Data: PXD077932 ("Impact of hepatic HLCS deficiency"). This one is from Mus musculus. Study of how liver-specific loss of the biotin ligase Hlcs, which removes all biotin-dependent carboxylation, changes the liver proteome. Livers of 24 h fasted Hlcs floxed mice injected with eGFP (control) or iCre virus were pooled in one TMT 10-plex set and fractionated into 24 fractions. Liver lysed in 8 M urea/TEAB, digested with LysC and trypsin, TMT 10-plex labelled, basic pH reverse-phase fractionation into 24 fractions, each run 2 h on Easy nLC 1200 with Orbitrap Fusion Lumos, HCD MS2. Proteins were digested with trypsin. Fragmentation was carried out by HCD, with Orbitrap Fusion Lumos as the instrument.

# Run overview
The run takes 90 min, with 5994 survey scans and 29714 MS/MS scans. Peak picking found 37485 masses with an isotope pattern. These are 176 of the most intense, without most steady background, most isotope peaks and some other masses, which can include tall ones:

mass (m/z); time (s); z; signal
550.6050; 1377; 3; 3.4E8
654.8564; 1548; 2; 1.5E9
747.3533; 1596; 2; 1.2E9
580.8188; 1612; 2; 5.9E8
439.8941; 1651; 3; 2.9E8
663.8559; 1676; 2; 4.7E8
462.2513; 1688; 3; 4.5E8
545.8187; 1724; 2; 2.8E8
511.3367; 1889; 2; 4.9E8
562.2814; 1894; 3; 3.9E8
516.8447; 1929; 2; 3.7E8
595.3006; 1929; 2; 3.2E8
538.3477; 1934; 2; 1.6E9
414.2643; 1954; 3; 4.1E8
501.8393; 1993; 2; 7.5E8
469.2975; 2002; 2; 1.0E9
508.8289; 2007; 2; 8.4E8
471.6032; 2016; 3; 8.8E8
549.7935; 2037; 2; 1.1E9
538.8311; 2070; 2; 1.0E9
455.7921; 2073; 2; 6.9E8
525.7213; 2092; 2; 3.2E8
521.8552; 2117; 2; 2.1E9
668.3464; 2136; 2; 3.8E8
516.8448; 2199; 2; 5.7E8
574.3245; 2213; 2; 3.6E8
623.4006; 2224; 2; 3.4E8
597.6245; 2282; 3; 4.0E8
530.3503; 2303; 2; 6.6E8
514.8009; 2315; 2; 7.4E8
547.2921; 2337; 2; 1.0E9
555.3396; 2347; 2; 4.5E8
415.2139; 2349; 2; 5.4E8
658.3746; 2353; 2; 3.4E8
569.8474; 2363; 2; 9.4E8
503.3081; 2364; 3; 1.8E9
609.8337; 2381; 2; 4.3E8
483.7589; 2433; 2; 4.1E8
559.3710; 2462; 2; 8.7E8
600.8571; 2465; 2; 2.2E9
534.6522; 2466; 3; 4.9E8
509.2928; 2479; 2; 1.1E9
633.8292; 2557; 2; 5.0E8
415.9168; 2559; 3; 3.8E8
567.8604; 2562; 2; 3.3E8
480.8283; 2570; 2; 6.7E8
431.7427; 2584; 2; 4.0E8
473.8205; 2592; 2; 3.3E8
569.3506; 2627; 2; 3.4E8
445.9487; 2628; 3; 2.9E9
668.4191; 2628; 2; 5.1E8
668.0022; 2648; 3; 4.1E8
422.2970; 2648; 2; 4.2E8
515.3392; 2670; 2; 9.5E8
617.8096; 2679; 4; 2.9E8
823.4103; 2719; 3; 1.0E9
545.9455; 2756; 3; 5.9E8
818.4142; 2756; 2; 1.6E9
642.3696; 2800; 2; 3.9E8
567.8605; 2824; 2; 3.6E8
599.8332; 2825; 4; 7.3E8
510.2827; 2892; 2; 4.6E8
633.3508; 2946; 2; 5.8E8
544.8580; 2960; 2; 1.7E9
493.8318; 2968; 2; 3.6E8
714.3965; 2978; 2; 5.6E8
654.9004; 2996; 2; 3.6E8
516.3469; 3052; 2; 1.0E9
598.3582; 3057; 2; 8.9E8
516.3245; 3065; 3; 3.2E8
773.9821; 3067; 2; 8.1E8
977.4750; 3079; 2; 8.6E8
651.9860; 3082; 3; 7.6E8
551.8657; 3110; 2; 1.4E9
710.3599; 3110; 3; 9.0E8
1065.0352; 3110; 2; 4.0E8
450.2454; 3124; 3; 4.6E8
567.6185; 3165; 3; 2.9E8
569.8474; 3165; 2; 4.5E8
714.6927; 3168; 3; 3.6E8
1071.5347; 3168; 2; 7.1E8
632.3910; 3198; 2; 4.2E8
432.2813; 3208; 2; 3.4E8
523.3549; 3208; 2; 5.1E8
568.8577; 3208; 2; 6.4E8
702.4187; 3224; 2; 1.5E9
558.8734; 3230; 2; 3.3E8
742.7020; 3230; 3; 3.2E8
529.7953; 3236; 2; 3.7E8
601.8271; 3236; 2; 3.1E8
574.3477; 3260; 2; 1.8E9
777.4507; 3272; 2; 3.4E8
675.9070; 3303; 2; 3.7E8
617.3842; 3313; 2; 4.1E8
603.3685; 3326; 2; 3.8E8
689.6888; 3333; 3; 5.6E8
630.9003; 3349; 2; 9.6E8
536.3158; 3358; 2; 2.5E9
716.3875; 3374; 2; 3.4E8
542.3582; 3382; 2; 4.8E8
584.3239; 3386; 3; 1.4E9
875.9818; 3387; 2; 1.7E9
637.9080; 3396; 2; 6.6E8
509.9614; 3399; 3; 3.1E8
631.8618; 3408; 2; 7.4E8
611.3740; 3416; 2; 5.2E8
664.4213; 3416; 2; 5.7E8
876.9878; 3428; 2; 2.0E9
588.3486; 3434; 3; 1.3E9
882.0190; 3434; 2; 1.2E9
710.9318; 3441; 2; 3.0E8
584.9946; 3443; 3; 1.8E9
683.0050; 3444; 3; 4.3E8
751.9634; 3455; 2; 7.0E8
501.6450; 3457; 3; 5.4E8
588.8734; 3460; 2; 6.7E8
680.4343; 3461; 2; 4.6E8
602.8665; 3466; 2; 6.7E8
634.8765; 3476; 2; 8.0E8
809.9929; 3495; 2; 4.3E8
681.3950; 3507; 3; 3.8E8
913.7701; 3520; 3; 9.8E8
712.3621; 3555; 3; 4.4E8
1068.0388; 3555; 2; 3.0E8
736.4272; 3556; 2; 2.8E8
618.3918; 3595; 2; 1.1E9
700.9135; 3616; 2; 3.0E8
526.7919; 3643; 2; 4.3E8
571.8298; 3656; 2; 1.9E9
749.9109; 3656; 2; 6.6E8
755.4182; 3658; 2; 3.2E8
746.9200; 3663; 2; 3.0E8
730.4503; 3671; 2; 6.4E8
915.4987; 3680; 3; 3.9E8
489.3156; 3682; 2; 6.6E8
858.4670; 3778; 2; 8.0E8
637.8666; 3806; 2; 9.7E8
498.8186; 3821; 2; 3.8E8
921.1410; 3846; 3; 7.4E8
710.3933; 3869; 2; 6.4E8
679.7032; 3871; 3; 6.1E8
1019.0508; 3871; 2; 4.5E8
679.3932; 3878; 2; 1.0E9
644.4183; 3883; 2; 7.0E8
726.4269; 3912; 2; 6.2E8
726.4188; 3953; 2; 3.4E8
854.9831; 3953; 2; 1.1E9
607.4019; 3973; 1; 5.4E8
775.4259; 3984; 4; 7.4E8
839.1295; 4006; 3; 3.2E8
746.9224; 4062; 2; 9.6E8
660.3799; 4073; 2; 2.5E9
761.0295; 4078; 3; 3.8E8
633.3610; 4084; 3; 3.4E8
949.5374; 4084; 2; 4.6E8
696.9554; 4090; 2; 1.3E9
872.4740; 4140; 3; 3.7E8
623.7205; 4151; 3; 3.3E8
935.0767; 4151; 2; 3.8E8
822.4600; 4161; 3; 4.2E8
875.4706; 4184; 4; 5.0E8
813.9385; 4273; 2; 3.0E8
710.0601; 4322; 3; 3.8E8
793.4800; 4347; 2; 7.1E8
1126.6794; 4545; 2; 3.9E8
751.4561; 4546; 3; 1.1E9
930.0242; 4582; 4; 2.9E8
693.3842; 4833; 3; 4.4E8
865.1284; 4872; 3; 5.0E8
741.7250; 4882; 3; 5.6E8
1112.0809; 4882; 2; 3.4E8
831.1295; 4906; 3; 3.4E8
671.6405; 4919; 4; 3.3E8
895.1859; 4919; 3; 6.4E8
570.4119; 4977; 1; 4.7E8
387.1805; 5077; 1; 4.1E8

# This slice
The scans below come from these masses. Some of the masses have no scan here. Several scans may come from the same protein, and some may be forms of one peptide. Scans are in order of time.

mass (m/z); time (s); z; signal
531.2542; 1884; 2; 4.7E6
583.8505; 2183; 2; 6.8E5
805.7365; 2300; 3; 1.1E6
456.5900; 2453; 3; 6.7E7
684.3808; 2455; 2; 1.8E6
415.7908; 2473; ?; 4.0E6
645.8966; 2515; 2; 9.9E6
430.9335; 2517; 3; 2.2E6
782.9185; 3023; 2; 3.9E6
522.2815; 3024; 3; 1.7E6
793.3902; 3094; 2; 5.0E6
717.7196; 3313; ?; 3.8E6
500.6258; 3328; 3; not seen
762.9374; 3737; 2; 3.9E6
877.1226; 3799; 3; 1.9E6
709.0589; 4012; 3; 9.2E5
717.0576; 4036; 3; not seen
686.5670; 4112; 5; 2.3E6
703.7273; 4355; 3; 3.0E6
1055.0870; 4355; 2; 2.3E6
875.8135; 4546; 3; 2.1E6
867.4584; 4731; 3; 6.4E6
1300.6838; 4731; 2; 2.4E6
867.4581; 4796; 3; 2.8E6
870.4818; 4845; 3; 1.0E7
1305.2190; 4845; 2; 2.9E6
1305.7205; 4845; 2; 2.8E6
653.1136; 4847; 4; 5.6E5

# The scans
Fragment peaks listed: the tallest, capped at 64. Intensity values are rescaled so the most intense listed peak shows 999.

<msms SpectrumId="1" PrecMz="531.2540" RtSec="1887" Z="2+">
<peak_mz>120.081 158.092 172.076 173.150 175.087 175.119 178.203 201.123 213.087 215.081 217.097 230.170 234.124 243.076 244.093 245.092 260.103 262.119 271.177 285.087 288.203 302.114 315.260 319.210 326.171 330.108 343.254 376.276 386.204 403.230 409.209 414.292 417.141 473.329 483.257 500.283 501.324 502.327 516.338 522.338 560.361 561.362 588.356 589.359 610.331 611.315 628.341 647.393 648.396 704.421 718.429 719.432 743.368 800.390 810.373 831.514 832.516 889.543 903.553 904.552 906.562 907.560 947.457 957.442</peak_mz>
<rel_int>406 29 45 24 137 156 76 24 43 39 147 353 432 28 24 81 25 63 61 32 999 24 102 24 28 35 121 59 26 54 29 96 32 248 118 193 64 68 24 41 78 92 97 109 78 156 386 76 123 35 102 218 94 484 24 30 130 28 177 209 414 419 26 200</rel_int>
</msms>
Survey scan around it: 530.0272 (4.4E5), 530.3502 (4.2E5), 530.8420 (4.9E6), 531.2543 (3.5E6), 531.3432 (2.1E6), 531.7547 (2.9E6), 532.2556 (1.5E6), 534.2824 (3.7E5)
Shortlist: {"NFGDQPDIR": 0.99}
From: Splicing factor 3B subunit 3 (Sf3b3, Q921M3)
Fragment annotation: 120.081 immonium F, 158.092 y1-17, 175.119 y1, 213.087 int PD, 234.124 a2, 244.093 int DQ, 245.092 b2-17, 262.119 b2, 271.177 y2-17, 288.203 y2, 302.114 b3-17, 326.171 int PDI, 386.204 y3-17, 403.230 y3, 417.141 b4-17, 483.257 y4-17, 500.283 y4, 610.331 y5-18, 611.315 y5-17, 628.341 y5, 743.368 y6, 800.390 y7, 947.457 y8

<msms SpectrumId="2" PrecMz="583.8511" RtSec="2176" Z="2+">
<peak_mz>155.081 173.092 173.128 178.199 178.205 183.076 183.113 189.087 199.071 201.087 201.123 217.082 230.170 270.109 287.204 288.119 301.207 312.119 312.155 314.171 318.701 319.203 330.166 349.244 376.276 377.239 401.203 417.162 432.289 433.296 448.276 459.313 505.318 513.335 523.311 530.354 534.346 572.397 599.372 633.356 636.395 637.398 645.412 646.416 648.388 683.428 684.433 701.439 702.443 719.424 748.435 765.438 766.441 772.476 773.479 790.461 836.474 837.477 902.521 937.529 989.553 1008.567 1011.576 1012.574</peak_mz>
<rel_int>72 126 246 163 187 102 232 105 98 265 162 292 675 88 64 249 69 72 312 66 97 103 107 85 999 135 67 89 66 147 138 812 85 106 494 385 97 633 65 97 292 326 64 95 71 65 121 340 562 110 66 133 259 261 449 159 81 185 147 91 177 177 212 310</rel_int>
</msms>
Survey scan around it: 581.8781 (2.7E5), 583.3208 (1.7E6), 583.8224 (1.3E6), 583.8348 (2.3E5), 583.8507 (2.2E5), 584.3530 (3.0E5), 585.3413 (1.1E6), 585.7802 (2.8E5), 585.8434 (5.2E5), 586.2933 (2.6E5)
Shortlist: {"[TMT6plex]-FAANTGK[TMT6plex]": 0.99}
From: Nuclear receptor-binding factor 2 (Nrbf2, Q8VCQ3)
Fragment annotation: 230.170 intact tag, 349.244 a1, 376.276 y1, 377.239 b1, 433.296 y2, 448.276 b2, 534.346 y3, 633.356 b4, 648.388 y4, 719.424 y5, 790.461 y6

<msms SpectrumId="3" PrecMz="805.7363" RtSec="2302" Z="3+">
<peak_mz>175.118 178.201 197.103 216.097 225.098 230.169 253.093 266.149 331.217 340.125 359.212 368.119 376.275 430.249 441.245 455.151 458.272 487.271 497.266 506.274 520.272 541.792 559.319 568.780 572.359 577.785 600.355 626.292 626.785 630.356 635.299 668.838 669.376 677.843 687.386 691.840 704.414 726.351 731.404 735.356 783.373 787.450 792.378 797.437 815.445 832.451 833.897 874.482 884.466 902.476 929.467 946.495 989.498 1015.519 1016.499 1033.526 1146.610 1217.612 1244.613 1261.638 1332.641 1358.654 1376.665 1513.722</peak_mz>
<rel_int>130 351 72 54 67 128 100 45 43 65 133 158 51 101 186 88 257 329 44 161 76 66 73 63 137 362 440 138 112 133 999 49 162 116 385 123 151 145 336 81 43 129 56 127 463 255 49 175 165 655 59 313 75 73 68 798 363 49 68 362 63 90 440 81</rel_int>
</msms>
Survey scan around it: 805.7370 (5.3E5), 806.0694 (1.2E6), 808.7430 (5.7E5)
Shortlist: {"[TMT6plex]-EAGLSQSHDDLSNTTATPSVR": 0.99}
From: Phospholipid transfer protein C2CD2L (C2cd2l, Q80X80)
Fragment annotation: 175.118 y1, 197.103 int SH-28, 216.097 int SQ, 225.098 int SH, 230.169 intact tag, 253.093 int HD, 331.217 a1, 340.125 int SHD, 359.212 b1, 368.119 int HDD, 430.249 b2, 441.245 y4-17, 455.151 int SHDD, 458.272 y4, 487.271 b3, 520.272 b8(2+), 559.319 y5, 568.780 b9-18(2+), 572.359 a4, 577.785 b9(2+), 600.355 b4, 626.292 b10-18(2+), 626.785 b10-17(2+), 630.356 y6, 635.299 b10(2+), 669.376 b5-18, 687.386 b5, 691.840 b11(2+), 726.351 b12-18(2+), 731.404 y7, 735.356 b12(2+), 783.373 b13-18(2+), 787.450 a6, 792.378 b13(2+), 797.437 b6-18, 815.445 b6, 832.451 y8, 833.897 b14-18(2+), 874.482 a7, 884.466 b7-18, 902.476 b7, 929.467 y9-17, 946.495 y9, 1015.519 y10-18, 1016.499 y10-17, 1033.526 y10, 1146.610 y11, 1244.613 y12-17, 1261.638 y12, 1358.654 y13-18, 1376.665 y13, 1513.722 y14

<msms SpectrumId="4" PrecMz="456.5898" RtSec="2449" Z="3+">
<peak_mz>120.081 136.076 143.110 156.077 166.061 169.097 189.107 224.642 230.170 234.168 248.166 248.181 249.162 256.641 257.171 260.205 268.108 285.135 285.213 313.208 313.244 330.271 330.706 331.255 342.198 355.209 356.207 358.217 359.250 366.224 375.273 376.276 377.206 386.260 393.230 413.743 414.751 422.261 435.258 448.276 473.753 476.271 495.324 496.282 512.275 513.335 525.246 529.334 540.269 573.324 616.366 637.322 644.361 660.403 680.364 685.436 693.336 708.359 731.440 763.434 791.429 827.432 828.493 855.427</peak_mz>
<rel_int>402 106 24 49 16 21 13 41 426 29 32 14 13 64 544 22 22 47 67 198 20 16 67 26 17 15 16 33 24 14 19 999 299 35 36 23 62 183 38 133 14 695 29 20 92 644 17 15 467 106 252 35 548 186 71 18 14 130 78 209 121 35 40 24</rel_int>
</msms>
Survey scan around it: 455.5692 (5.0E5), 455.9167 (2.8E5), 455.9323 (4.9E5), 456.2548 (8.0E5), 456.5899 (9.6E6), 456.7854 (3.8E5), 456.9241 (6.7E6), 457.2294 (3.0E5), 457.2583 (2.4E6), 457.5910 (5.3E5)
Shortlist: {"[TMT6plex]-M[Oxidation]YPAFHK[TMT6plex]": 0.99}
From: L-gulonolactone oxidase (Gulo, P58710)
Fragment annotation: 120.081 immonium F, 136.076 immonium Y, 169.097 int PA, 230.170 intact tag, 257.171 y2(2+), 285.135 int FH, 330.706 y3(2+), 359.250 y1-17, 366.224 y4(2+), 376.276 y1, 377.206 b1, 414.751 y5(2+), 435.258 precursor-64(3+), 476.271 b2-64, 495.324 y2-18, 496.282 y6(2+), 512.275 a2, 513.335 y2, 540.269 b2, 573.324 b3-64, 637.322 b3, 644.361 b4-64, 660.403 y3, 680.364 a4, 708.359 b4, 731.440 y4, 791.429 b5-64, 827.432 a5, 828.493 y5, 855.427 b5

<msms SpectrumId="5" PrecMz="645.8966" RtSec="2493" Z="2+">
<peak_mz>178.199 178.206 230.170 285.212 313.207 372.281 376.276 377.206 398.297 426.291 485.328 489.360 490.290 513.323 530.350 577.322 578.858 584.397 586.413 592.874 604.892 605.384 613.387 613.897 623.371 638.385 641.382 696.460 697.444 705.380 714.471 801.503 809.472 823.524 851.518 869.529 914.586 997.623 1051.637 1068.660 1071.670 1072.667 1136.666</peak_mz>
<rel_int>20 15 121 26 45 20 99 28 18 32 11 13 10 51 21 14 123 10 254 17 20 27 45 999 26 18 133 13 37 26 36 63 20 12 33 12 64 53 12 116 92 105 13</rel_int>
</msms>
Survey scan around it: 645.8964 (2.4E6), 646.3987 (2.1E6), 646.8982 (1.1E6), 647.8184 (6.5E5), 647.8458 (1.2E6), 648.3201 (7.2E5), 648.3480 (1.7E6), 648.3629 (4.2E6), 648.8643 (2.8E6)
Shortlist: {"[TMT6plex]-M[Oxidation]LSQPLK[TMT6plex]": 0.99}
From: Serine hydroxymethyltransferase, cytosolic (Shmt1, P50431)
Fragment annotation: 230.170 intact tag, 376.276 y1, 377.206 b1, 426.291 b2-64, 489.360 y2, 490.290 b2, 513.323 b3-64, 577.322 b3, 586.413 y3, 613.897 precursor-64(2+), 641.382 b4-64, 696.460 y4-18, 697.444 y4-17, 705.380 b4, 714.471 y4, 801.503 y5, 851.518 b6-64, 914.586 y6

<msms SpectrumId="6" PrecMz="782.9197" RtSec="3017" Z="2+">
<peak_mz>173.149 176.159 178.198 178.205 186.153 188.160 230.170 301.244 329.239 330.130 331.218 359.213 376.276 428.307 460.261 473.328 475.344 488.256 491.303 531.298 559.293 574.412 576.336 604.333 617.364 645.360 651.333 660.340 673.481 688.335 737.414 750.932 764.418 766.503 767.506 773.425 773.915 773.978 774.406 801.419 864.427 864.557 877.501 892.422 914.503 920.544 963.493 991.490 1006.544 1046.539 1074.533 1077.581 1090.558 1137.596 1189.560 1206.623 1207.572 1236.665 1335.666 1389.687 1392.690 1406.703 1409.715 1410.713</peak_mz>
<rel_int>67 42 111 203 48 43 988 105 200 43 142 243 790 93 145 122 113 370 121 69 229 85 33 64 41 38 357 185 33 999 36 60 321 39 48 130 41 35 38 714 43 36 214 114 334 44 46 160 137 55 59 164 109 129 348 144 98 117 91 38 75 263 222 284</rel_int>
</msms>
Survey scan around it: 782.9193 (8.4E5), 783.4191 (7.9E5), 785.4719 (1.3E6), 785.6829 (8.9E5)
Shortlist: {"[TMT6plex]-EEAEIIC[Carbamidomethyl]DK[TMT6plex]": 0.99}
From: N-acylneuraminate-9-phosphatase (Nanp, Q9CPT3)
Fragment annotation: 230.170 intact tag, 330.130 int EAE, 331.218 a1, 359.213 b1, 376.276 y1, 460.261 a2, 488.256 b2, 491.303 y2, 531.298 a3, 559.293 b3, 651.333 y3, 660.340 a4, 688.335 b4, 764.418 y4, 773.425 a5, 773.915 precursor-18(2+), 774.406 precursor-17(2+), 801.419 b5, 877.501 y5, 914.503 b6, 1006.544 y6, 1046.539 a7, 1074.533 b7, 1077.581 y7, 1189.560 b8, 1206.623 y8
Another precursor seems to contribute: [TMT6plex]-VVGC[Carbamidomethyl]SC[Carbamidomethyl]VVVK[TMT6plex], 2+, precursor 782.95. Ions: 428.307 b2, 475.344 y2, 574.412 y3, 645.360 b4, 673.481 y4, 892.422 b6, 920.544 y6, 991.490 b7, 1090.558 b8, 1137.596 y8, 1236.665 y9

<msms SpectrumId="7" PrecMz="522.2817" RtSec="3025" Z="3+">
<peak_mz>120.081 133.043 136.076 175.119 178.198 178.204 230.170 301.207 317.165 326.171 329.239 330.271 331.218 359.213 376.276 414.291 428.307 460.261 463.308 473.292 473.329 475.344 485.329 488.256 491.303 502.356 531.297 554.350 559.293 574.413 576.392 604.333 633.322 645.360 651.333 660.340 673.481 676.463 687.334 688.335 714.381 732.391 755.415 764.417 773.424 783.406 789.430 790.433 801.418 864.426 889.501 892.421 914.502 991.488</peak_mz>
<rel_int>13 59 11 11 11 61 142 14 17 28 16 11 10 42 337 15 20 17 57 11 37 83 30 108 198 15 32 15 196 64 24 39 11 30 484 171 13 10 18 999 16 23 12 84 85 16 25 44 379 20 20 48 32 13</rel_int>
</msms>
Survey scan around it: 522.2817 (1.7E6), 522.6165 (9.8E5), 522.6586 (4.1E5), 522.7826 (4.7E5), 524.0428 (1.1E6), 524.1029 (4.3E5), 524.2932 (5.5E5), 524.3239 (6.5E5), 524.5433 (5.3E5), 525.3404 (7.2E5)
The same neutral mass as scan 6, in a different charge state and at about the same time. The peaks in common include scan 6's b3, b4, b5, b6, y1, y2, y3 and y4.
Shortlist: {"[TMT6plex]-EEAEIIC[Carbamidomethyl]DK[TMT6plex]": 0.99}
From: N-acylneuraminate-9-phosphatase (Nanp, Q9CPT3)
Fragment annotation: 133.043 immonium C(cam), 230.170 intact tag, 317.165 y3-18(2+), 326.171 y3(2+), 331.218 a1, 359.213 b1, 376.276 y1, 460.261 a2, 473.292 y2-18, 488.256 b2, 491.303 y2, 531.297 a3, 559.293 b3, 633.322 y3-18, 651.333 y3, 660.340 a4, 688.335 b4, 764.417 y4, 773.424 a5, 783.406 b5-18, 801.418 b5, 914.502 b6
Another precursor seems to contribute: [TMT6plex]-VVGC[Carbamidomethyl]SC[Carbamidomethyl]VVVK[TMT6plex], 3+, precursor 522.30. Ions: 428.307 b2, 475.344 y2, 485.329 b3, 574.413 y3, 645.360 b4, 673.481 y4, 732.391 b5, 892.421 b6, 991.488 b7

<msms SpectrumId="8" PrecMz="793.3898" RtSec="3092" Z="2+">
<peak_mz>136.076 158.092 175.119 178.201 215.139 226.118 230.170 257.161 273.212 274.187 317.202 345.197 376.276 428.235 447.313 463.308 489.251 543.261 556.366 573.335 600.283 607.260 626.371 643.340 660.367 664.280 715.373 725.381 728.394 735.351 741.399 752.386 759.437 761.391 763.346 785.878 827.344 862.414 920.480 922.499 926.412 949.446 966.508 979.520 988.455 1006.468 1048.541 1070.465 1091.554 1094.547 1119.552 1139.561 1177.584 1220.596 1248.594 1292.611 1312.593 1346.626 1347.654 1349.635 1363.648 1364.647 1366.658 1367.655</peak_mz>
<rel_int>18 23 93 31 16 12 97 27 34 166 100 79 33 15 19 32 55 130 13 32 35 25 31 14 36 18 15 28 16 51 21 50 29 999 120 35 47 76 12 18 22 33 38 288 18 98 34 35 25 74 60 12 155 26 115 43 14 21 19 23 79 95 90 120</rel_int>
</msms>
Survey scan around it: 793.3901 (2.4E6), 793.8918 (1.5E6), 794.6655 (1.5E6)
Shortlist: {"[TMT6plex]-DM[Oxidation]DGYVSGLEVR": 0.99}
From: Epidermal growth factor receptor substrate 15 (Eps15, P42567)
Fragment annotation: 136.076 immonium Y, 158.092 y1-17, 175.119 y1, 230.170 intact tag, 257.161 y2-17, 274.187 y2, 317.202 a1, 345.197 b1, 428.235 b2-64, 543.261 b3-64, 573.335 y5, 600.283 b4-64, 607.260 b3, 643.340 y6-17, 660.367 y6, 664.280 b4, 759.437 y7, 761.391 precursor-64(2+), 763.346 b5-64, 827.344 b5, 862.414 b6-64, 922.499 y8, 926.412 b6, 949.446 b7-64, 979.520 y9, 1006.468 b8-64, 1070.465 b8, 1094.547 y10, 1119.552 b9-64, 1177.584 y11-64, 1248.594 b10-64, 1312.593 b10, 1347.654 b11-64

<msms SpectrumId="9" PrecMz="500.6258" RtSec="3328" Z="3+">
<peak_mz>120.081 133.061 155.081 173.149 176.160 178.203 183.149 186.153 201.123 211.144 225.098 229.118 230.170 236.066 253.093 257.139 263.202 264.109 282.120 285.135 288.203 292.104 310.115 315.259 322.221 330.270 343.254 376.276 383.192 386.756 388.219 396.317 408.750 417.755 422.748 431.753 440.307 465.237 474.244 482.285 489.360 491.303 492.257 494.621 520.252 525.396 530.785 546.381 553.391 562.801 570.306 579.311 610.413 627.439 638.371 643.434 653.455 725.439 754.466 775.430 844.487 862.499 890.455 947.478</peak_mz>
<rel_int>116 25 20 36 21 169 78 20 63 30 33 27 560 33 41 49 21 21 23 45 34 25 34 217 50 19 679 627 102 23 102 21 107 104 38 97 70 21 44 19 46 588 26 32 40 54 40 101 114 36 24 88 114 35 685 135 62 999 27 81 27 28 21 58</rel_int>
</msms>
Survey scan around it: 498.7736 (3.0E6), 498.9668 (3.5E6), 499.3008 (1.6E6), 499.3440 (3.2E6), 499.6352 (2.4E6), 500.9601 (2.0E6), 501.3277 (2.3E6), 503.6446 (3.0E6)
Shortlist: {"[TMT6plex]-LPIGN[Deamidated]HFDK[TMT6plex]": 0.99}
From: NADH dehydrogenase [ubiquinone] 1 alpha subcomplex assembly factor 4 (Ndufaf4, Q9D1H6)
Fragment annotation: 120.081 immonium F, 183.149 int PI-28, 211.144 int PI, 225.098 int N[Deamidated]H-28, 230.170 intact tag, 253.093 int N[Deamidated]H, 257.139 int HF-28, 285.135 int HF, 310.115 int GN[Deamidated]H, 315.259 a1, 343.254 b1, 376.276 y1, 383.192 int PIGN[Deamidated], 388.219 y4(2+), 422.748 b6-18(2+), 431.753 b6(2+), 440.307 b2, 465.237 y6-18(2+), 474.244 y6(2+), 491.303 y2, 494.621 precursor-18(3+), 520.252 int PIGN[Deamidated]H, 525.396 a3, 530.785 y7(2+), 553.391 b3, 562.801 b8(2+), 570.306 y8-18(2+), 579.311 y8(2+), 610.413 b4, 638.371 y3, 725.439 b5, 775.430 y4, 844.487 b6-18, 862.499 b6, 890.455 y5, 947.478 y6

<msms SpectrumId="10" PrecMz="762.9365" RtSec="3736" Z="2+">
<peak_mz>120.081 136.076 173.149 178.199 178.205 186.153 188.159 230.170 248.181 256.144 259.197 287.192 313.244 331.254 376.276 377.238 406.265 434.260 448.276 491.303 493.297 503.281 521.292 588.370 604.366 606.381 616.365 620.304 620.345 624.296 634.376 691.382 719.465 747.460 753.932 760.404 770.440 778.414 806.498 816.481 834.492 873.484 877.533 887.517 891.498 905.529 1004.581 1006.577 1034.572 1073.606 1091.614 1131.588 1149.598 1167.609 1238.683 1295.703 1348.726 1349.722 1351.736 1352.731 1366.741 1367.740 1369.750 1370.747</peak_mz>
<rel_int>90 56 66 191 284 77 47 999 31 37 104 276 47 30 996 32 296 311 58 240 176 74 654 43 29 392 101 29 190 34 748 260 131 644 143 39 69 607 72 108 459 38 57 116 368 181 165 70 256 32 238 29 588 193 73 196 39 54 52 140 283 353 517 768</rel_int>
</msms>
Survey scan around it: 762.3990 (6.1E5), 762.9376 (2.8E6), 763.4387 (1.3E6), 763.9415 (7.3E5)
Shortlist: {"[TMT6plex]-GFSLLSAEDK[TMT6plex]": 0.99}
From: Poly [ADP-ribose] polymerase 1 (Parp1, P11103)
Fragment annotation: 120.081 immonium F, 230.170 intact tag, 259.197 a1, 287.192 b1, 376.276 y1, 406.265 a2, 434.260 b2, 491.303 y2, 493.297 a3, 503.281 b3-18, 521.292 b3, 606.381 a4, 616.365 b4-18, 620.345 y3, 634.376 b4, 691.382 y4, 719.465 a5, 747.460 b5, 753.932 precursor-18(2+), 760.404 y5-18, 778.414 y5, 806.498 a6, 816.481 b6-18, 834.492 b6, 873.484 y6-18, 877.533 a7, 887.517 b7-18, 891.498 y6, 905.529 b7, 1004.581 y7, 1006.577 a8, 1034.572 b8, 1073.606 y8-18, 1091.614 y8, 1131.588 b9-18, 1149.598 b9, 1238.683 y9

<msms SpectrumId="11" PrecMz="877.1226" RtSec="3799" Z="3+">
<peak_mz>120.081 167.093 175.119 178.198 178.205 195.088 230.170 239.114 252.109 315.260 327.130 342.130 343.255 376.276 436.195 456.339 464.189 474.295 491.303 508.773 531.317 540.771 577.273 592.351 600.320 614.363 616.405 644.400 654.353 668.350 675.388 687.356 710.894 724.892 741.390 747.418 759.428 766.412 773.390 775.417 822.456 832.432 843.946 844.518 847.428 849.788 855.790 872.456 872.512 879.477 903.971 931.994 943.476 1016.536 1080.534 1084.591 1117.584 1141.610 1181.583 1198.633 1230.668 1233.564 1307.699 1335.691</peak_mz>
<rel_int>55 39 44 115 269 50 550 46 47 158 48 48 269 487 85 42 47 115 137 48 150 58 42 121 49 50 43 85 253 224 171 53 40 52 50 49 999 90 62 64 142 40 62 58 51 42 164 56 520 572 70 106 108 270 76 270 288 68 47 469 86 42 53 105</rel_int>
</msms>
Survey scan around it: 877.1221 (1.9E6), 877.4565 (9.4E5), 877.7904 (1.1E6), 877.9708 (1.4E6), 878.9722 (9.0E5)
Shortlist: {"[TMT6plex]-IMGLDLPDGGHLTHGFM[Oxidation]TDK[TMT6plex]": 0.99}
From: Serine hydroxymethyltransferase, cytosolic (Shmt1, P50431)
Fragment annotation: 120.081 immonium F, 167.093 int GH-28, 195.088 int GH, 230.170 intact tag, 239.114 int TH, 252.109 int GGH, 315.260 a1, 327.130 int PDGG, 343.255 b1, 376.276 y1, 464.189 int PDGGH, 474.295 b2, 491.303 y2, 508.773 y7-64(2+), 531.317 b3, 540.771 y7(2+), 577.273 int PDGGHL, 592.351 y3, 616.405 a4, 644.400 b4, 668.350 b11(2+), 675.388 y4-64, 724.892 b12(2+), 741.390 y12-64(2+), 759.428 b5, 766.412 b13-18(2+), 773.390 y12(2+), 775.417 b13(2+), 822.456 y5-64, 843.946 b14(2+), 844.518 a6, 855.790 precursor-64(3+), 872.456 b15(2+), 872.512 b6, 879.477 y6-64, 943.476 y6, 1016.536 y7-64, 1080.534 y7, 1084.591 b8, 1117.584 y8-64, 1141.610 b9, 1181.583 y8, 1198.633 b10, 1230.668 y9-64, 1307.699 a11, 1335.691 b11

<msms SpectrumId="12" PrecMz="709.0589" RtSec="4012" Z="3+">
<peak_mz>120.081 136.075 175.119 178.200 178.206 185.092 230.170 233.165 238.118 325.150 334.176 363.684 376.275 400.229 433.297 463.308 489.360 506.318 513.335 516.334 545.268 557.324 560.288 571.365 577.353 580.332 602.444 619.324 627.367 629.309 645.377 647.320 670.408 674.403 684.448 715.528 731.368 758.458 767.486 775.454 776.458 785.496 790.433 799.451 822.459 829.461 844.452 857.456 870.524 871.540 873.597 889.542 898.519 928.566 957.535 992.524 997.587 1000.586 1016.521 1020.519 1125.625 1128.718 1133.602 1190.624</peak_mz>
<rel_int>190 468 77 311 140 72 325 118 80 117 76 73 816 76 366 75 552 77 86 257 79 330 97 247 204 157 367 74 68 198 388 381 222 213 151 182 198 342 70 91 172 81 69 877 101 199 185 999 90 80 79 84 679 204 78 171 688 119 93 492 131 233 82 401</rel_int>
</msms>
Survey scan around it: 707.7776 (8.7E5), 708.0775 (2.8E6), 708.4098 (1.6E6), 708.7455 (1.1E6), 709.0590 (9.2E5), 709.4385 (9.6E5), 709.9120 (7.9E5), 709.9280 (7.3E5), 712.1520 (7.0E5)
Shortlist: {"[TMT6plex]-SENSPLYIGILEM[Oxidation]GK[TMT6plex]": 0.99}
From: Solute carrier organic anion transporter family member 1A1 (Slco1a1, Q9QXZ6)
Fragment annotation: 136.075 immonium Y, 230.170 intact tag, 334.176 int YIG, 376.275 y1, 433.297 y2, 516.334 y3-64, 560.288 b3, 580.332 y3, 619.324 a4, 629.309 b4-18, 645.377 y4-64, 647.320 b4, 758.458 y5-64, 822.459 y5, 829.461 a6, 857.456 b6, 871.540 y6-64, 928.566 y7-64, 992.524 a7, 1020.519 b7, 1133.602 b8, 1190.624 b9
Another precursor seems to contribute: [TMT6plex]-QAQIEVVPSASALIIK[TMT6plex], 3+, precursor 709.10. Ions: 489.360 y2, 557.324 b3, 602.444 y3, 670.408 b4, 715.528 y4, 799.451 b5, 873.597 y6, 898.519 b6, 997.587 b7, 1128.718 y9

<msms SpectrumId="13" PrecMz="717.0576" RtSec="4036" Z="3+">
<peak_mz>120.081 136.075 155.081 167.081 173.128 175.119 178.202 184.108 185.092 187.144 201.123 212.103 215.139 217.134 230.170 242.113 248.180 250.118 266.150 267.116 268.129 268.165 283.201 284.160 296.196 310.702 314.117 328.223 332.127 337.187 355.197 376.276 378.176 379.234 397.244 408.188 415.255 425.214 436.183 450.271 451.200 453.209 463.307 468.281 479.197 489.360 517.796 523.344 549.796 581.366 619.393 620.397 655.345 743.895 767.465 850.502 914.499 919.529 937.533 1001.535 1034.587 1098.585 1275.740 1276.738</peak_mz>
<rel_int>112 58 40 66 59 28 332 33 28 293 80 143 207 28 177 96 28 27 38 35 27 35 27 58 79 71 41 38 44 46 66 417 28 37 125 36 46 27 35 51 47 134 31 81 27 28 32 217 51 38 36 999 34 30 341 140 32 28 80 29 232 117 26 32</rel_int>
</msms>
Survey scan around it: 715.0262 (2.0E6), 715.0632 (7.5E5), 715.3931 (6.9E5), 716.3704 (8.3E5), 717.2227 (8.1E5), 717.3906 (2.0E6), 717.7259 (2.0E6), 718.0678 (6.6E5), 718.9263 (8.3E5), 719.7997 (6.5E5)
Shortlist: {"TLISLAPGSPNPSM[Oxidation]FPFK[TMT6plex]": 0.99}
From: Kynurenine/alpha-aminoadipate aminotransferase, mitochondrial (Aadat, Q9WVM8)
Fragment annotation: 120.081 immonium F, 155.081 int PG, 167.081 int SP-18, 173.128 int IS-28, 184.108 int PN-28, 185.092 int SP, 187.144 a2, 201.123 int IS, 212.103 int PN, 215.139 b2, 230.170 intact tag, 242.113 int PGS, 310.702 y3(2+), 314.117 int PSM[Oxidation]-18, 328.223 b3, 332.127 int PSM[Oxidation], 376.276 y1, 397.244 b4-18, 415.255 b4, 453.209 int PGSPN, 479.197 int PSM[Oxidation]F, 517.796 y7-64(2+), 523.344 y2, 549.796 y7(2+), 581.366 b6-18, 620.397 y3, 655.345 y9(2+), 767.465 y4, 850.502 y5-64, 914.499 y5, 919.529 b10-18, 937.533 b10, 1001.535 y6, 1034.587 y7-64, 1098.585 y7

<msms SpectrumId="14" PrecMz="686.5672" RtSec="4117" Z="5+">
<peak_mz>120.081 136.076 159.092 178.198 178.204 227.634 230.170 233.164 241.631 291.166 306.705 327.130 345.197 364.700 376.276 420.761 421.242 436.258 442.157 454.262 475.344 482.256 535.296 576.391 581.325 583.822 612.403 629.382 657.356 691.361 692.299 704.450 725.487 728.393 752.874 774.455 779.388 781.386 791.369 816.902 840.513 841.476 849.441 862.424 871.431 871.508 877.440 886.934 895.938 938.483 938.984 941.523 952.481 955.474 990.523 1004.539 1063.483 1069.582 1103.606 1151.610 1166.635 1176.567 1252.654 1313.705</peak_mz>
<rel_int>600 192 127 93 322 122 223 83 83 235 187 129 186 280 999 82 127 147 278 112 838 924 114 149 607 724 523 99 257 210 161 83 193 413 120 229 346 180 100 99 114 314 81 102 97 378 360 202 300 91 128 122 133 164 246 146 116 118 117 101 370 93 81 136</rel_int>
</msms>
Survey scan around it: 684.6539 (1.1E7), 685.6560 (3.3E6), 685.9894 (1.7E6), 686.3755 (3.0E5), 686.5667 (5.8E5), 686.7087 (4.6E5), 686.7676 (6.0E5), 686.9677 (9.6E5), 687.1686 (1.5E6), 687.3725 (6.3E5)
Shortlist: {"[TMT6plex]-DHVFIYFTDHGATGILVFPNDDLHVK[TMT6plex]": 0.99}
From: Legumain (Lgmn, O89017)
Fragment annotation: 120.081 immonium F, 136.076 immonium Y, 230.170 intact tag, 241.631 b2(2+), 291.166 b3(2+), 306.705 y3(2+), 327.130 int PND, 345.197 b1, 364.700 b4(2+), 376.276 y1, 420.761 y5(2+), 421.242 b5(2+), 442.157 int PNDD, 454.262 a2, 475.344 y2, 482.256 b2, 535.296 y7(2+), 581.325 b3, 583.822 y8(2+), 612.403 y3, 657.356 y9(2+), 692.299 int PNDDLH, 725.487 y4, 728.393 b4, 752.874 b10(2+), 781.386 b11(2+), 816.902 b12(2+), 840.513 y5, 841.476 b5, 886.934 b14-18(2+), 895.938 b14(2+), 952.481 b15(2+), 1004.539 b6, 1069.582 y7, 1151.610 b7, 1166.635 y8, 1252.654 b8, 1313.705 y9

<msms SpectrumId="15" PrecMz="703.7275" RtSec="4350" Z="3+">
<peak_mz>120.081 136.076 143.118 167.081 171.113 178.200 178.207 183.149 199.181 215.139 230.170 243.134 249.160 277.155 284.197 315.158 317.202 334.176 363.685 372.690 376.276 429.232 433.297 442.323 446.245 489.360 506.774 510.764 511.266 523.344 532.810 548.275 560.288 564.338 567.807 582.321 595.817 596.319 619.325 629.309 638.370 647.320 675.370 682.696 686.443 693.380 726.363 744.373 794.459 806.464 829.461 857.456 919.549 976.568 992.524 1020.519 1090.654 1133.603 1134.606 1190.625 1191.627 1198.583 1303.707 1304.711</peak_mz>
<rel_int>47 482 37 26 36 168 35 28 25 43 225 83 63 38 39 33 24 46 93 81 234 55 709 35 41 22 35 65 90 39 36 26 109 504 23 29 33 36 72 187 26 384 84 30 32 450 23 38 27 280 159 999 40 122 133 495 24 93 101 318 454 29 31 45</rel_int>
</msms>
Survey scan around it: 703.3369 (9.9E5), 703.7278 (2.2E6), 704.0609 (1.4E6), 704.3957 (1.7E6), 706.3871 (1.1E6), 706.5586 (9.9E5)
Relative to scan 12, this peptide measures about 15.99 Da lighter. The peaks in common include that scan's b3, b4, b6, b7, b8, b9, y1 and y2. Moved by the same mass: that scan's y3 to 564.338, y5 to 806.464.
Shortlist: {"[TMT6plex]-SENSPLYIGILEMGK[TMT6plex]": 0.99}
From: Solute carrier organic anion transporter family member 1A1 (Slco1a1, Q9QXZ6)
Fragment annotation: 136.076 immonium Y, 143.118 int IG-28, 171.113 int IG, 215.139 int LE-28, 230.170 intact tag, 243.134 int LE, 249.160 int LY-28, 277.155 int LY, 284.197 int IGI, 317.202 b1, 334.176 int YIG, 376.276 y1, 433.297 y2, 446.245 b2, 560.288 b3, 564.338 y3, 619.325 a4, 629.309 b4-18, 647.320 b4, 675.370 y4-18, 693.380 y4, 726.363 b5-18, 744.373 b5, 806.464 y5, 829.461 a6, 857.456 b6, 919.549 y6, 976.568 y7, 992.524 a7, 1020.519 b7, 1133.603 b8, 1134.606 b8 iso1, 1190.625 b9, 1191.627 b9 iso1, 1303.707 b10, 1304.711 b10 iso1

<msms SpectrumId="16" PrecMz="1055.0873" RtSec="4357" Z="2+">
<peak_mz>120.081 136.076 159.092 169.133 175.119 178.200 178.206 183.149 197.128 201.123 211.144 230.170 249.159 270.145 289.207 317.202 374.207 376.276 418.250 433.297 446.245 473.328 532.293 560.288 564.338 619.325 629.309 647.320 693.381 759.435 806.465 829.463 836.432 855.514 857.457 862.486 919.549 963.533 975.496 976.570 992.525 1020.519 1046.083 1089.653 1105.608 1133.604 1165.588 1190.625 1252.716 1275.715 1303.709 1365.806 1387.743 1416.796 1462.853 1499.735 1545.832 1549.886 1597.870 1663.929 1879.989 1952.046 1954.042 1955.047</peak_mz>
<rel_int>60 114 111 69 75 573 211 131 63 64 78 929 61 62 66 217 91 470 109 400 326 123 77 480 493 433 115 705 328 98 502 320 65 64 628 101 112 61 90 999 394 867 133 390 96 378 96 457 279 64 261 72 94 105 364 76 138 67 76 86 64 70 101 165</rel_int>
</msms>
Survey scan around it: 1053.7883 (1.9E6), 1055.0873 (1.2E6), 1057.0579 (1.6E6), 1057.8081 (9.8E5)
The same neutral mass as scan 15, at another charge and at about the same time. The peaks in common include scan 15's b10, y1, y2, y3, y4, y5, y6 and y7.
Shortlist: {"[TMT6plex]-SENSPLYIGILEMGK[TMT6plex]": 0.99}
From: Solute carrier organic anion transporter family member 1A1 (Slco1a1, Q9QXZ6)
Fragment annotation: 136.076 immonium Y, 183.149 int PL-28, 211.144 int PL, 230.170 intact tag, 289.207 a1, 317.202 b1, 374.207 int PLY, 376.276 y1, 418.250 a2, 433.297 y2, 446.245 b2, 532.293 a3, 560.288 b3, 564.338 y3, 619.325 a4, 629.309 b4-18, 647.320 b4, 693.381 y4, 806.465 y5, 829.463 a6, 857.457 b6, 919.549 y6, 976.570 y7, 992.525 a7, 1020.519 b7, 1046.083 precursor-18(2+), 1089.653 y8, 1105.608 a8, 1133.604 b8, 1190.625 b9, 1252.716 y9, 1275.715 a10, 1303.709 b10, 1365.806 y10, 1416.796 b11, 1462.853 y11, 1545.832 b12, 1549.886 y12, 1663.929 y13

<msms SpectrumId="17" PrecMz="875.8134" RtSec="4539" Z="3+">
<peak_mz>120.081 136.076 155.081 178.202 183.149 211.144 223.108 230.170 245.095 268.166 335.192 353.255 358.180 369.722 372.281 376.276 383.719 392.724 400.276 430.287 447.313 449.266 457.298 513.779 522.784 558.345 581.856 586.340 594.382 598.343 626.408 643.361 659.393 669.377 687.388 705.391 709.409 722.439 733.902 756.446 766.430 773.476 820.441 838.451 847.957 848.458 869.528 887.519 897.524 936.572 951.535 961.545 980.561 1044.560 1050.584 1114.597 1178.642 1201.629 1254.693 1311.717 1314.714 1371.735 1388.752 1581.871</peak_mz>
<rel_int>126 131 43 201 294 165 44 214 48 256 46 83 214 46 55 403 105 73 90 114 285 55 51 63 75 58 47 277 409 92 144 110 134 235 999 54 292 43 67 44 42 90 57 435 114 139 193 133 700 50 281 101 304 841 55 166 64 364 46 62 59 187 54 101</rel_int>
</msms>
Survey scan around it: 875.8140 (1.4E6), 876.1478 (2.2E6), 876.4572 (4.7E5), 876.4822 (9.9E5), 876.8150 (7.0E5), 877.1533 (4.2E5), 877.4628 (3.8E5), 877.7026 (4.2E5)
Shortlist: {"[TMT6plex]-GIGETPIM[Oxidation]PLGISYIEDFAK[TMT6plex]": 0.99}
From: Solute carrier organic anion transporter family member 1A1 (Slco1a1, Q9QXZ6) (or a close relative)
Fragment annotation: 120.081 immonium F, 136.076 immonium Y, 183.149 int PI-28, 211.144 int PI, 230.170 intact tag, 245.095 int M[Oxidation]P, 268.166 int PLG, 358.180 int PIM[Oxidation], 372.281 a2, 376.276 y1, 400.276 b2, 430.287 y2-17, 447.313 y2, 457.298 b3, 558.345 a4, 586.340 b4, 594.382 y3, 659.393 a5, 669.377 b5-18, 687.388 b5, 709.409 y4, 733.902 y11-18(2+), 766.430 b6-18, 820.441 y5-18, 838.451 y5, 869.528 a7, 897.524 b7, 951.535 y6, 980.561 b8-64, 1044.560 b8, 1114.597 y7, 1201.629 y8, 1254.693 b10, 1311.717 b11, 1314.714 y9, 1371.735 y10, 1581.871 y12

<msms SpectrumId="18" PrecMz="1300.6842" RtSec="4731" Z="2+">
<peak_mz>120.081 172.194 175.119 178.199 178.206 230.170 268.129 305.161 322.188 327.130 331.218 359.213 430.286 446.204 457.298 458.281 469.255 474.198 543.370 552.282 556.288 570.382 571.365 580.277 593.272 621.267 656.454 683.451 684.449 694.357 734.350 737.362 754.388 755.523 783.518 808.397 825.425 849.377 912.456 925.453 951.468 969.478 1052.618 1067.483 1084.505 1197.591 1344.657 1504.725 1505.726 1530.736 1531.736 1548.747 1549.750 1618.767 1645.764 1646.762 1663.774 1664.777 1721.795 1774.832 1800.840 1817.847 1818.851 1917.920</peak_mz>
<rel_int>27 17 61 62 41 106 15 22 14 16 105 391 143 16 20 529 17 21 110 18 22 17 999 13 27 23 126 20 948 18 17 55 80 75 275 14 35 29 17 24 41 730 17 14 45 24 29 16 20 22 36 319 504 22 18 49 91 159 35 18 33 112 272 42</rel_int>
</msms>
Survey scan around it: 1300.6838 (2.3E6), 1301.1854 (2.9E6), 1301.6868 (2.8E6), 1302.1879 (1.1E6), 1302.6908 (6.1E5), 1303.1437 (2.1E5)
Shortlist: {"[TMT6plex]-EVLLVPGN[Deamidated]GFFIDGSAPTSFFR": 0.99}
From: Kynurenine/alpha-aminoadipate aminotransferase, mitochondrial (Aadat, Q9WVM8)
Fragment annotation: 120.081 immonium F, 175.119 y1, 230.170 intact tag, 305.161 y2-17, 322.188 y2, 327.130 int PGN[Deamidated]G, 331.218 a1, 359.213 b1, 430.286 a2, 458.281 b2, 469.255 y3, 474.198 int PGN[Deamidated]GF, 543.370 a3, 556.288 y4, 571.365 b3, 580.277 int PTSFF, 621.267 int PGN[Deamidated]GFF, 656.454 a4, 684.449 b4, 737.362 y6-17, 754.388 y6, 755.523 a5, 783.518 b5, 808.397 y7-17, 825.425 y7, 912.456 y8, 951.468 y9-18, 969.478 y9, 1052.618 b8, 1067.483 y10-17, 1084.505 y10, 1197.591 y11, 1344.657 y12, 1530.736 y14-18, 1531.736 y14-18 iso1, 1548.747 y14, 1549.750 y14 iso1, 1645.764 y15-18, 1646.762 y15-17, 1663.774 y15, 1664.777 y15 iso1, 1817.847 y17

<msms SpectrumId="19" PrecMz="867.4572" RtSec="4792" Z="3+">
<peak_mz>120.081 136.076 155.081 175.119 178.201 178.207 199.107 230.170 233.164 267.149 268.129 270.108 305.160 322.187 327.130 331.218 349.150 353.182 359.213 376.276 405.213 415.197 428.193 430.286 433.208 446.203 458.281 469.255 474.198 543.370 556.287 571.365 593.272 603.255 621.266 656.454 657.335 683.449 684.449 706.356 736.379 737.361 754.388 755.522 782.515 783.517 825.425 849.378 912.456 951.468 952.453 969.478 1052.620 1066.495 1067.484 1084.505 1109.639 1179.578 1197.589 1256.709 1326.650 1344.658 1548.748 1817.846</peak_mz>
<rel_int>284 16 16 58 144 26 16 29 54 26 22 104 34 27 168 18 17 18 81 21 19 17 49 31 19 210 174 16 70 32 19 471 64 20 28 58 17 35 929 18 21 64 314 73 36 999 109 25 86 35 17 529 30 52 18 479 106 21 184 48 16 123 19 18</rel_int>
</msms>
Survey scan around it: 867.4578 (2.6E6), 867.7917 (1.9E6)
Same neutral mass as scan 18, at another charge. Recurring here: scan 18's y7, y8, y9, y10, y11, y12, y14 and y17.
Shortlist: {"[TMT6plex]-EVLLVPGN[Deamidated]GFFIDGSAPTSFFR": 0.95}
From: Kynurenine/alpha-aminoadipate aminotransferase, mitochondrial (Aadat, Q9WVM8)
Fragment annotation: 120.081 immonium F, 155.081 int PG, 175.119 y1, 199.107 int PT, 230.170 intact tag, 270.108 int PGN[Deamidated], 305.160 y2-17, 322.187 y2, 327.130 int PGN[Deamidated]G, 331.218 a1, 359.213 b1, 430.286 a2, 433.208 int FIDG, 458.281 b2, 469.255 y3, 474.198 int PGN[Deamidated]GF, 543.370 a3, 556.287 y4, 571.365 b3, 621.266 int PGN[Deamidated]GFF, 656.454 a4, 657.335 y5, 684.449 b4, 736.379 y6-18, 737.361 y6-17, 754.388 y6, 755.522 a5, 783.517 b5, 825.425 y7, 912.456 y8, 951.468 y9-18, 952.453 y9-17, 969.478 y9, 1052.620 b8, 1066.495 y10-18, 1067.484 y10-17, 1084.505 y10, 1109.639 b9, 1179.578 y11-18, 1197.589 y11, 1256.709 b10, 1326.650 y12-18, 1344.658 y12, 1548.748 y14, 1817.846 y17

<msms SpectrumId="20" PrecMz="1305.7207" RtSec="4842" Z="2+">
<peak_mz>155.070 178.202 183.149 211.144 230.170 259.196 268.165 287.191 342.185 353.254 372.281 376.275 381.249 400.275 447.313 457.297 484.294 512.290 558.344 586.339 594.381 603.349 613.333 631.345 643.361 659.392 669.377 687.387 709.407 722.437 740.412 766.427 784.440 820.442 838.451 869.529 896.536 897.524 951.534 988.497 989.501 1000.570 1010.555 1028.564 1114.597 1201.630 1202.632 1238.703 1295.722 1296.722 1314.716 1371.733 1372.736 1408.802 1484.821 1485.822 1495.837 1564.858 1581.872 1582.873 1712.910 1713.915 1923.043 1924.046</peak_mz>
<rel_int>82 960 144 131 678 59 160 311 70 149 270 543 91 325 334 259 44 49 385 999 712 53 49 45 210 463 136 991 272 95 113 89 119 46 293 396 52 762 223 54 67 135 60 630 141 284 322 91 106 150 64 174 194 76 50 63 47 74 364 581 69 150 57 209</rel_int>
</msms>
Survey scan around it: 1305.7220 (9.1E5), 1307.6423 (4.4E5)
Shortlist: {"[TMT6plex]-GIGETPIMPLGISYIEDFAK[TMT6plex] with an M+1 precursor": 0.99}
From: Solute carrier organic anion transporter family member 1A1 (Slco1a1, Q9QXZ6) (or a close relative)
Fragment annotation: 183.149 int PI-28, 211.144 int PI, 230.170 intact tag, 259.196 a1, 268.165 int PLG, 287.191 b1, 342.185 int PIM, 372.281 a2, 376.275 y1, 381.249 int PLGI, 400.275 b2, 447.313 y2, 457.297 b3, 558.344 a4, 586.339 b4, 594.381 y3, 631.345 int PLGISY, 659.392 a5, 669.377 b5-18, 687.387 b5, 709.407 y4, 766.427 b6-18, 784.440 b6, 820.442 y5-18, 838.451 y5, 869.529 a7, 897.524 b7, 951.534 y6, 1000.570 a8, 1010.555 b8-18, 1028.564 b8, 1114.597 y7, 1201.630 y8, 1202.632 y8 iso1, 1238.703 b10, 1295.722 b11, 1296.722 b11 iso1, 1314.716 y9, 1371.733 y10, 1372.736 y10 iso1, 1408.802 b12, 1484.821 y11, 1485.822 y11 iso1, 1495.837 b13, 1564.858 y12-17, 1581.872 y12, 1582.873 y12 iso1, 1712.910 y13, 1713.915 y13 iso1, 1923.043 y15, 1924.046 y15 iso1

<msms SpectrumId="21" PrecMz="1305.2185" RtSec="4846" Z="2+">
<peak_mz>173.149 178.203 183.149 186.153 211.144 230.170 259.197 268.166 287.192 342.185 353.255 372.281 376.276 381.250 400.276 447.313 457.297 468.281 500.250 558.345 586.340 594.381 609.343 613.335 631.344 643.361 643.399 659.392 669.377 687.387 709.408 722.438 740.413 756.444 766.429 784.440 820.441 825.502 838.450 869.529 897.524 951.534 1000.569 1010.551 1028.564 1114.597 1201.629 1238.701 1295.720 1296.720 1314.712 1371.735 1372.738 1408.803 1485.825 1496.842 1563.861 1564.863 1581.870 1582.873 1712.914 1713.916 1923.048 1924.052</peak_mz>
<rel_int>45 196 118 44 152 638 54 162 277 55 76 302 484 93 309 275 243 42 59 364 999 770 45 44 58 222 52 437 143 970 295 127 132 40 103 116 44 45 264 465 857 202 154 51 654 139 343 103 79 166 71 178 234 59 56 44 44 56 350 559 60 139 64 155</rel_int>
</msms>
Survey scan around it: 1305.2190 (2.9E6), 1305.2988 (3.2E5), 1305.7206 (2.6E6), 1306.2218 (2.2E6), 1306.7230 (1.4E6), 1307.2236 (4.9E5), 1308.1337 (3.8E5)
Compared with scan 17, the neutral mass is about 16.00 Da lighter. Recurring here: scan 17's y4, y5, y6, y7, y8, y9, y10 and y12. Shifted by that mass: scan 17's b8 to 1028.564, b10 to 1238.701, b11 to 1295.720.
Shortlist: {"[TMT6plex]-GIGETPIMPLGISYIEDFAK[TMT6plex]": 0.99}
From: Solute carrier organic anion transporter family member 1A1 (Slco1a1, Q9QXZ6) (or a close relative)
Fragment annotation: 183.149 int PI-28, 211.144 int PI, 230.170 intact tag, 259.197 a1, 268.166 int PLG, 287.192 b1, 342.185 int PIM, 372.281 a2, 376.276 y1, 381.250 int PLGI, 400.276 b2, 447.313 y2, 457.297 b3, 468.281 int PLGIS, 558.345 a4, 586.340 b4, 594.381 y3, 609.343 int PIMPLG, 631.344 int PLGISY, 659.392 a5, 669.377 b5-18, 687.387 b5, 709.408 y4, 756.444 a6, 766.429 b6-18, 784.440 b6, 820.441 y5-18, 838.450 y5, 869.529 a7, 897.524 b7, 951.534 y6, 1000.569 a8, 1010.551 b8-18, 1028.564 b8, 1114.597 y7, 1201.629 y8, 1238.701 b10, 1295.720 b11, 1314.712 y9, 1371.735 y10, 1372.738 y10 iso1, 1408.803 b12, 1563.861 y12-18, 1564.863 y12-18 iso1, 1581.870 y12, 1582.873 y12 iso1, 1712.914 y13, 1923.048 y15

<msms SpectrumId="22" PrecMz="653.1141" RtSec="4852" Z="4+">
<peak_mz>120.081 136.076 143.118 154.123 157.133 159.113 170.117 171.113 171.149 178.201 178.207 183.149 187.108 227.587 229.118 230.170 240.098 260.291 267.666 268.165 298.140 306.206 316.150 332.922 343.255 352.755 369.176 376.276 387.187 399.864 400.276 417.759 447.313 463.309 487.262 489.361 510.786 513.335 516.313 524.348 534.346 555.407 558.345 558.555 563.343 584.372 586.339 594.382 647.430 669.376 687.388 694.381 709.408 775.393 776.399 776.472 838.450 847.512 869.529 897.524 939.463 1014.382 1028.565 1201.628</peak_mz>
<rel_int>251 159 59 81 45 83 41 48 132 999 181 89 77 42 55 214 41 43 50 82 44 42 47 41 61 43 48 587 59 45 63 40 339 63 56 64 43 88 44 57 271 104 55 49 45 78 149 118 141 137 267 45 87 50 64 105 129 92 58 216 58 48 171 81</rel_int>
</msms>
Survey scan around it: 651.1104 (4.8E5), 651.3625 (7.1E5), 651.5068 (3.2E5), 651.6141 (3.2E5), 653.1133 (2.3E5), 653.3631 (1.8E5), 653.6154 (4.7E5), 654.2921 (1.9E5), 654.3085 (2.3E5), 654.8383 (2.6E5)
The same neutral mass as scan 21, in a different charge state and at about the same time. Recurring here: scan 21's b7, b8, y1, y2, y3, y4, y5 and y8.
Shortlist: {"[TMT6plex]-GIGETPIMPLGISYIEDFAK[TMT6plex]": 0.99}
From: Solute carrier organic anion transporter family member 1A1 (Slco1a1, Q9QXZ6) (or a close relative)
Fragment annotation: 120.081 immonium F, 136.076 immonium Y, 230.170 intact tag, 268.165 int PLG, 376.276 y1, 400.276 b2, 447.313 y2, 558.345 a4, 586.339 b4, 594.382 y3, 669.376 b5-18, 687.388 b5, 709.408 y4, 838.450 y5, 869.529 a7, 897.524 b7, 1028.565 b8, 1201.628 y8

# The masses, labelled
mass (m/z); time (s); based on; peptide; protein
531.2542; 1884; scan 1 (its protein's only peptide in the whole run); NFGDQPDIR; Sf3b3 (rests on one peptide)
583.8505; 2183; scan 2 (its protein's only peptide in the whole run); [TMT6plex]-FAANTGK[TMT6plex]; Nrbf2 (rests on one peptide)
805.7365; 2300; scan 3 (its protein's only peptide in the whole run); [TMT6plex]-EAGLSQSHDDLSNTTATPSVR; C2cd2l (rests on one peptide)
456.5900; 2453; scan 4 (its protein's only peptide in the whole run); [TMT6plex]-M[Oxidation]YPAFHK[TMT6plex]; Gulo (rests on one peptide)
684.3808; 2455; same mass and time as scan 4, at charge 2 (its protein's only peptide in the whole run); [TMT6plex]-M[Oxidation]YPAFHK[TMT6plex]; Gulo (rests on one peptide)
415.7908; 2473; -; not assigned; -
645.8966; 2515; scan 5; [TMT6plex]-M[Oxidation]LSQPLK[TMT6plex]; Shmt1
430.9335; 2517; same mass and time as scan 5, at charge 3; [TMT6plex]-M[Oxidation]LSQPLK[TMT6plex]; Shmt1
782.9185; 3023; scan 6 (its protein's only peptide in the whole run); [TMT6plex]-EEAEIIC[Carbamidomethyl]DK[TMT6plex]; Nanp (rests on one peptide)
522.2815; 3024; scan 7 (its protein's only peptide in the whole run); [TMT6plex]-EEAEIIC[Carbamidomethyl]DK[TMT6plex]; Nanp (rests on one peptide)
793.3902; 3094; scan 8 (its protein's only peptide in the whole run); [TMT6plex]-DM[Oxidation]DGYVSGLEVR; Eps15 (rests on one peptide)
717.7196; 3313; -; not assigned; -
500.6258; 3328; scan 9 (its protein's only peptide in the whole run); [TMT6plex]-LPIGN[Deamidated]HFDK[TMT6plex]; Ndufaf4 (rests on one peptide)
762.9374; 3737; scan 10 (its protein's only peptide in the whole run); [TMT6plex]-GFSLLSAEDK[TMT6plex]; Parp1 (rests on one peptide)
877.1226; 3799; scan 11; [TMT6plex]-IMGLDLPDGGHLTHGFM[Oxidation]TDK[TMT6plex]; Shmt1
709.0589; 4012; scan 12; [TMT6plex]-SENSPLYIGILEM[Oxidation]GK[TMT6plex]; Slco1a1
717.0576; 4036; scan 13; TLISLAPGSPNPSM[Oxidation]FPFK[TMT6plex]; Aadat
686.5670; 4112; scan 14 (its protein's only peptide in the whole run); [TMT6plex]-DHVFIYFTDHGATGILVFPNDDLHVK[TMT6plex]; Lgmn (rests on one peptide)
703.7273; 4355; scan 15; [TMT6plex]-SENSPLYIGILEMGK[TMT6plex]; Slco1a1
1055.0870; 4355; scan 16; [TMT6plex]-SENSPLYIGILEMGK[TMT6plex]; Slco1a1
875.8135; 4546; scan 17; [TMT6plex]-GIGETPIM[Oxidation]PLGISYIEDFAK[TMT6plex]; Slco1a1 (or a close relative)
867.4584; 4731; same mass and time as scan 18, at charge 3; [TMT6plex]-EVLLVPGN[Deamidated]GFFIDGSAPTSFFR; Aadat
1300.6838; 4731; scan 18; [TMT6plex]-EVLLVPGN[Deamidated]GFFIDGSAPTSFFR; Aadat
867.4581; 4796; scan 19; [TMT6plex]-EVLLVPGN[Deamidated]GFFIDGSAPTSFFR; Aadat
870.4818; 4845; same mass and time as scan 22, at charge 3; [TMT6plex]-GIGETPIMPLGISYIEDFAK[TMT6plex]; Slco1a1 (or a close relative)
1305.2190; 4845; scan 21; [TMT6plex]-GIGETPIMPLGISYIEDFAK[TMT6plex]; Slco1a1 (or a close relative)
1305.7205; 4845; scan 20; [TMT6plex]-GIGETPIMPLGISYIEDFAK[TMT6plex] with an M+1 precursor; Slco1a1 (or a close relative)
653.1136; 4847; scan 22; [TMT6plex]-GIGETPIMPLGISYIEDFAK[TMT6plex]; Slco1a1 (or a close relative)

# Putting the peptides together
- Scans 5 and 11: 2 peptides of Serine hydroxymethyltransferase, cytosolic (Shmt1, P50431). These scans cover residues 15-21 and 132-151 of its 478 residues.
- Scans 12, 15, 16, 17, 20, 21 and 22: 2 peptides of Solute carrier organic anion transporter family member 1A1 (Slco1a1, Q9QXZ6). These scans cover residues 169-203 of its 670 residues. 1 of the peptides could also come from a close relative.
- Scans 13, 18 and 19: 2 peptides of Kynurenine/alpha-aminoadipate aminotransferase, mitochondrial (Aadat, Q9WVM8). These scans cover residues 32-49 and 378-399 of its 425 residues.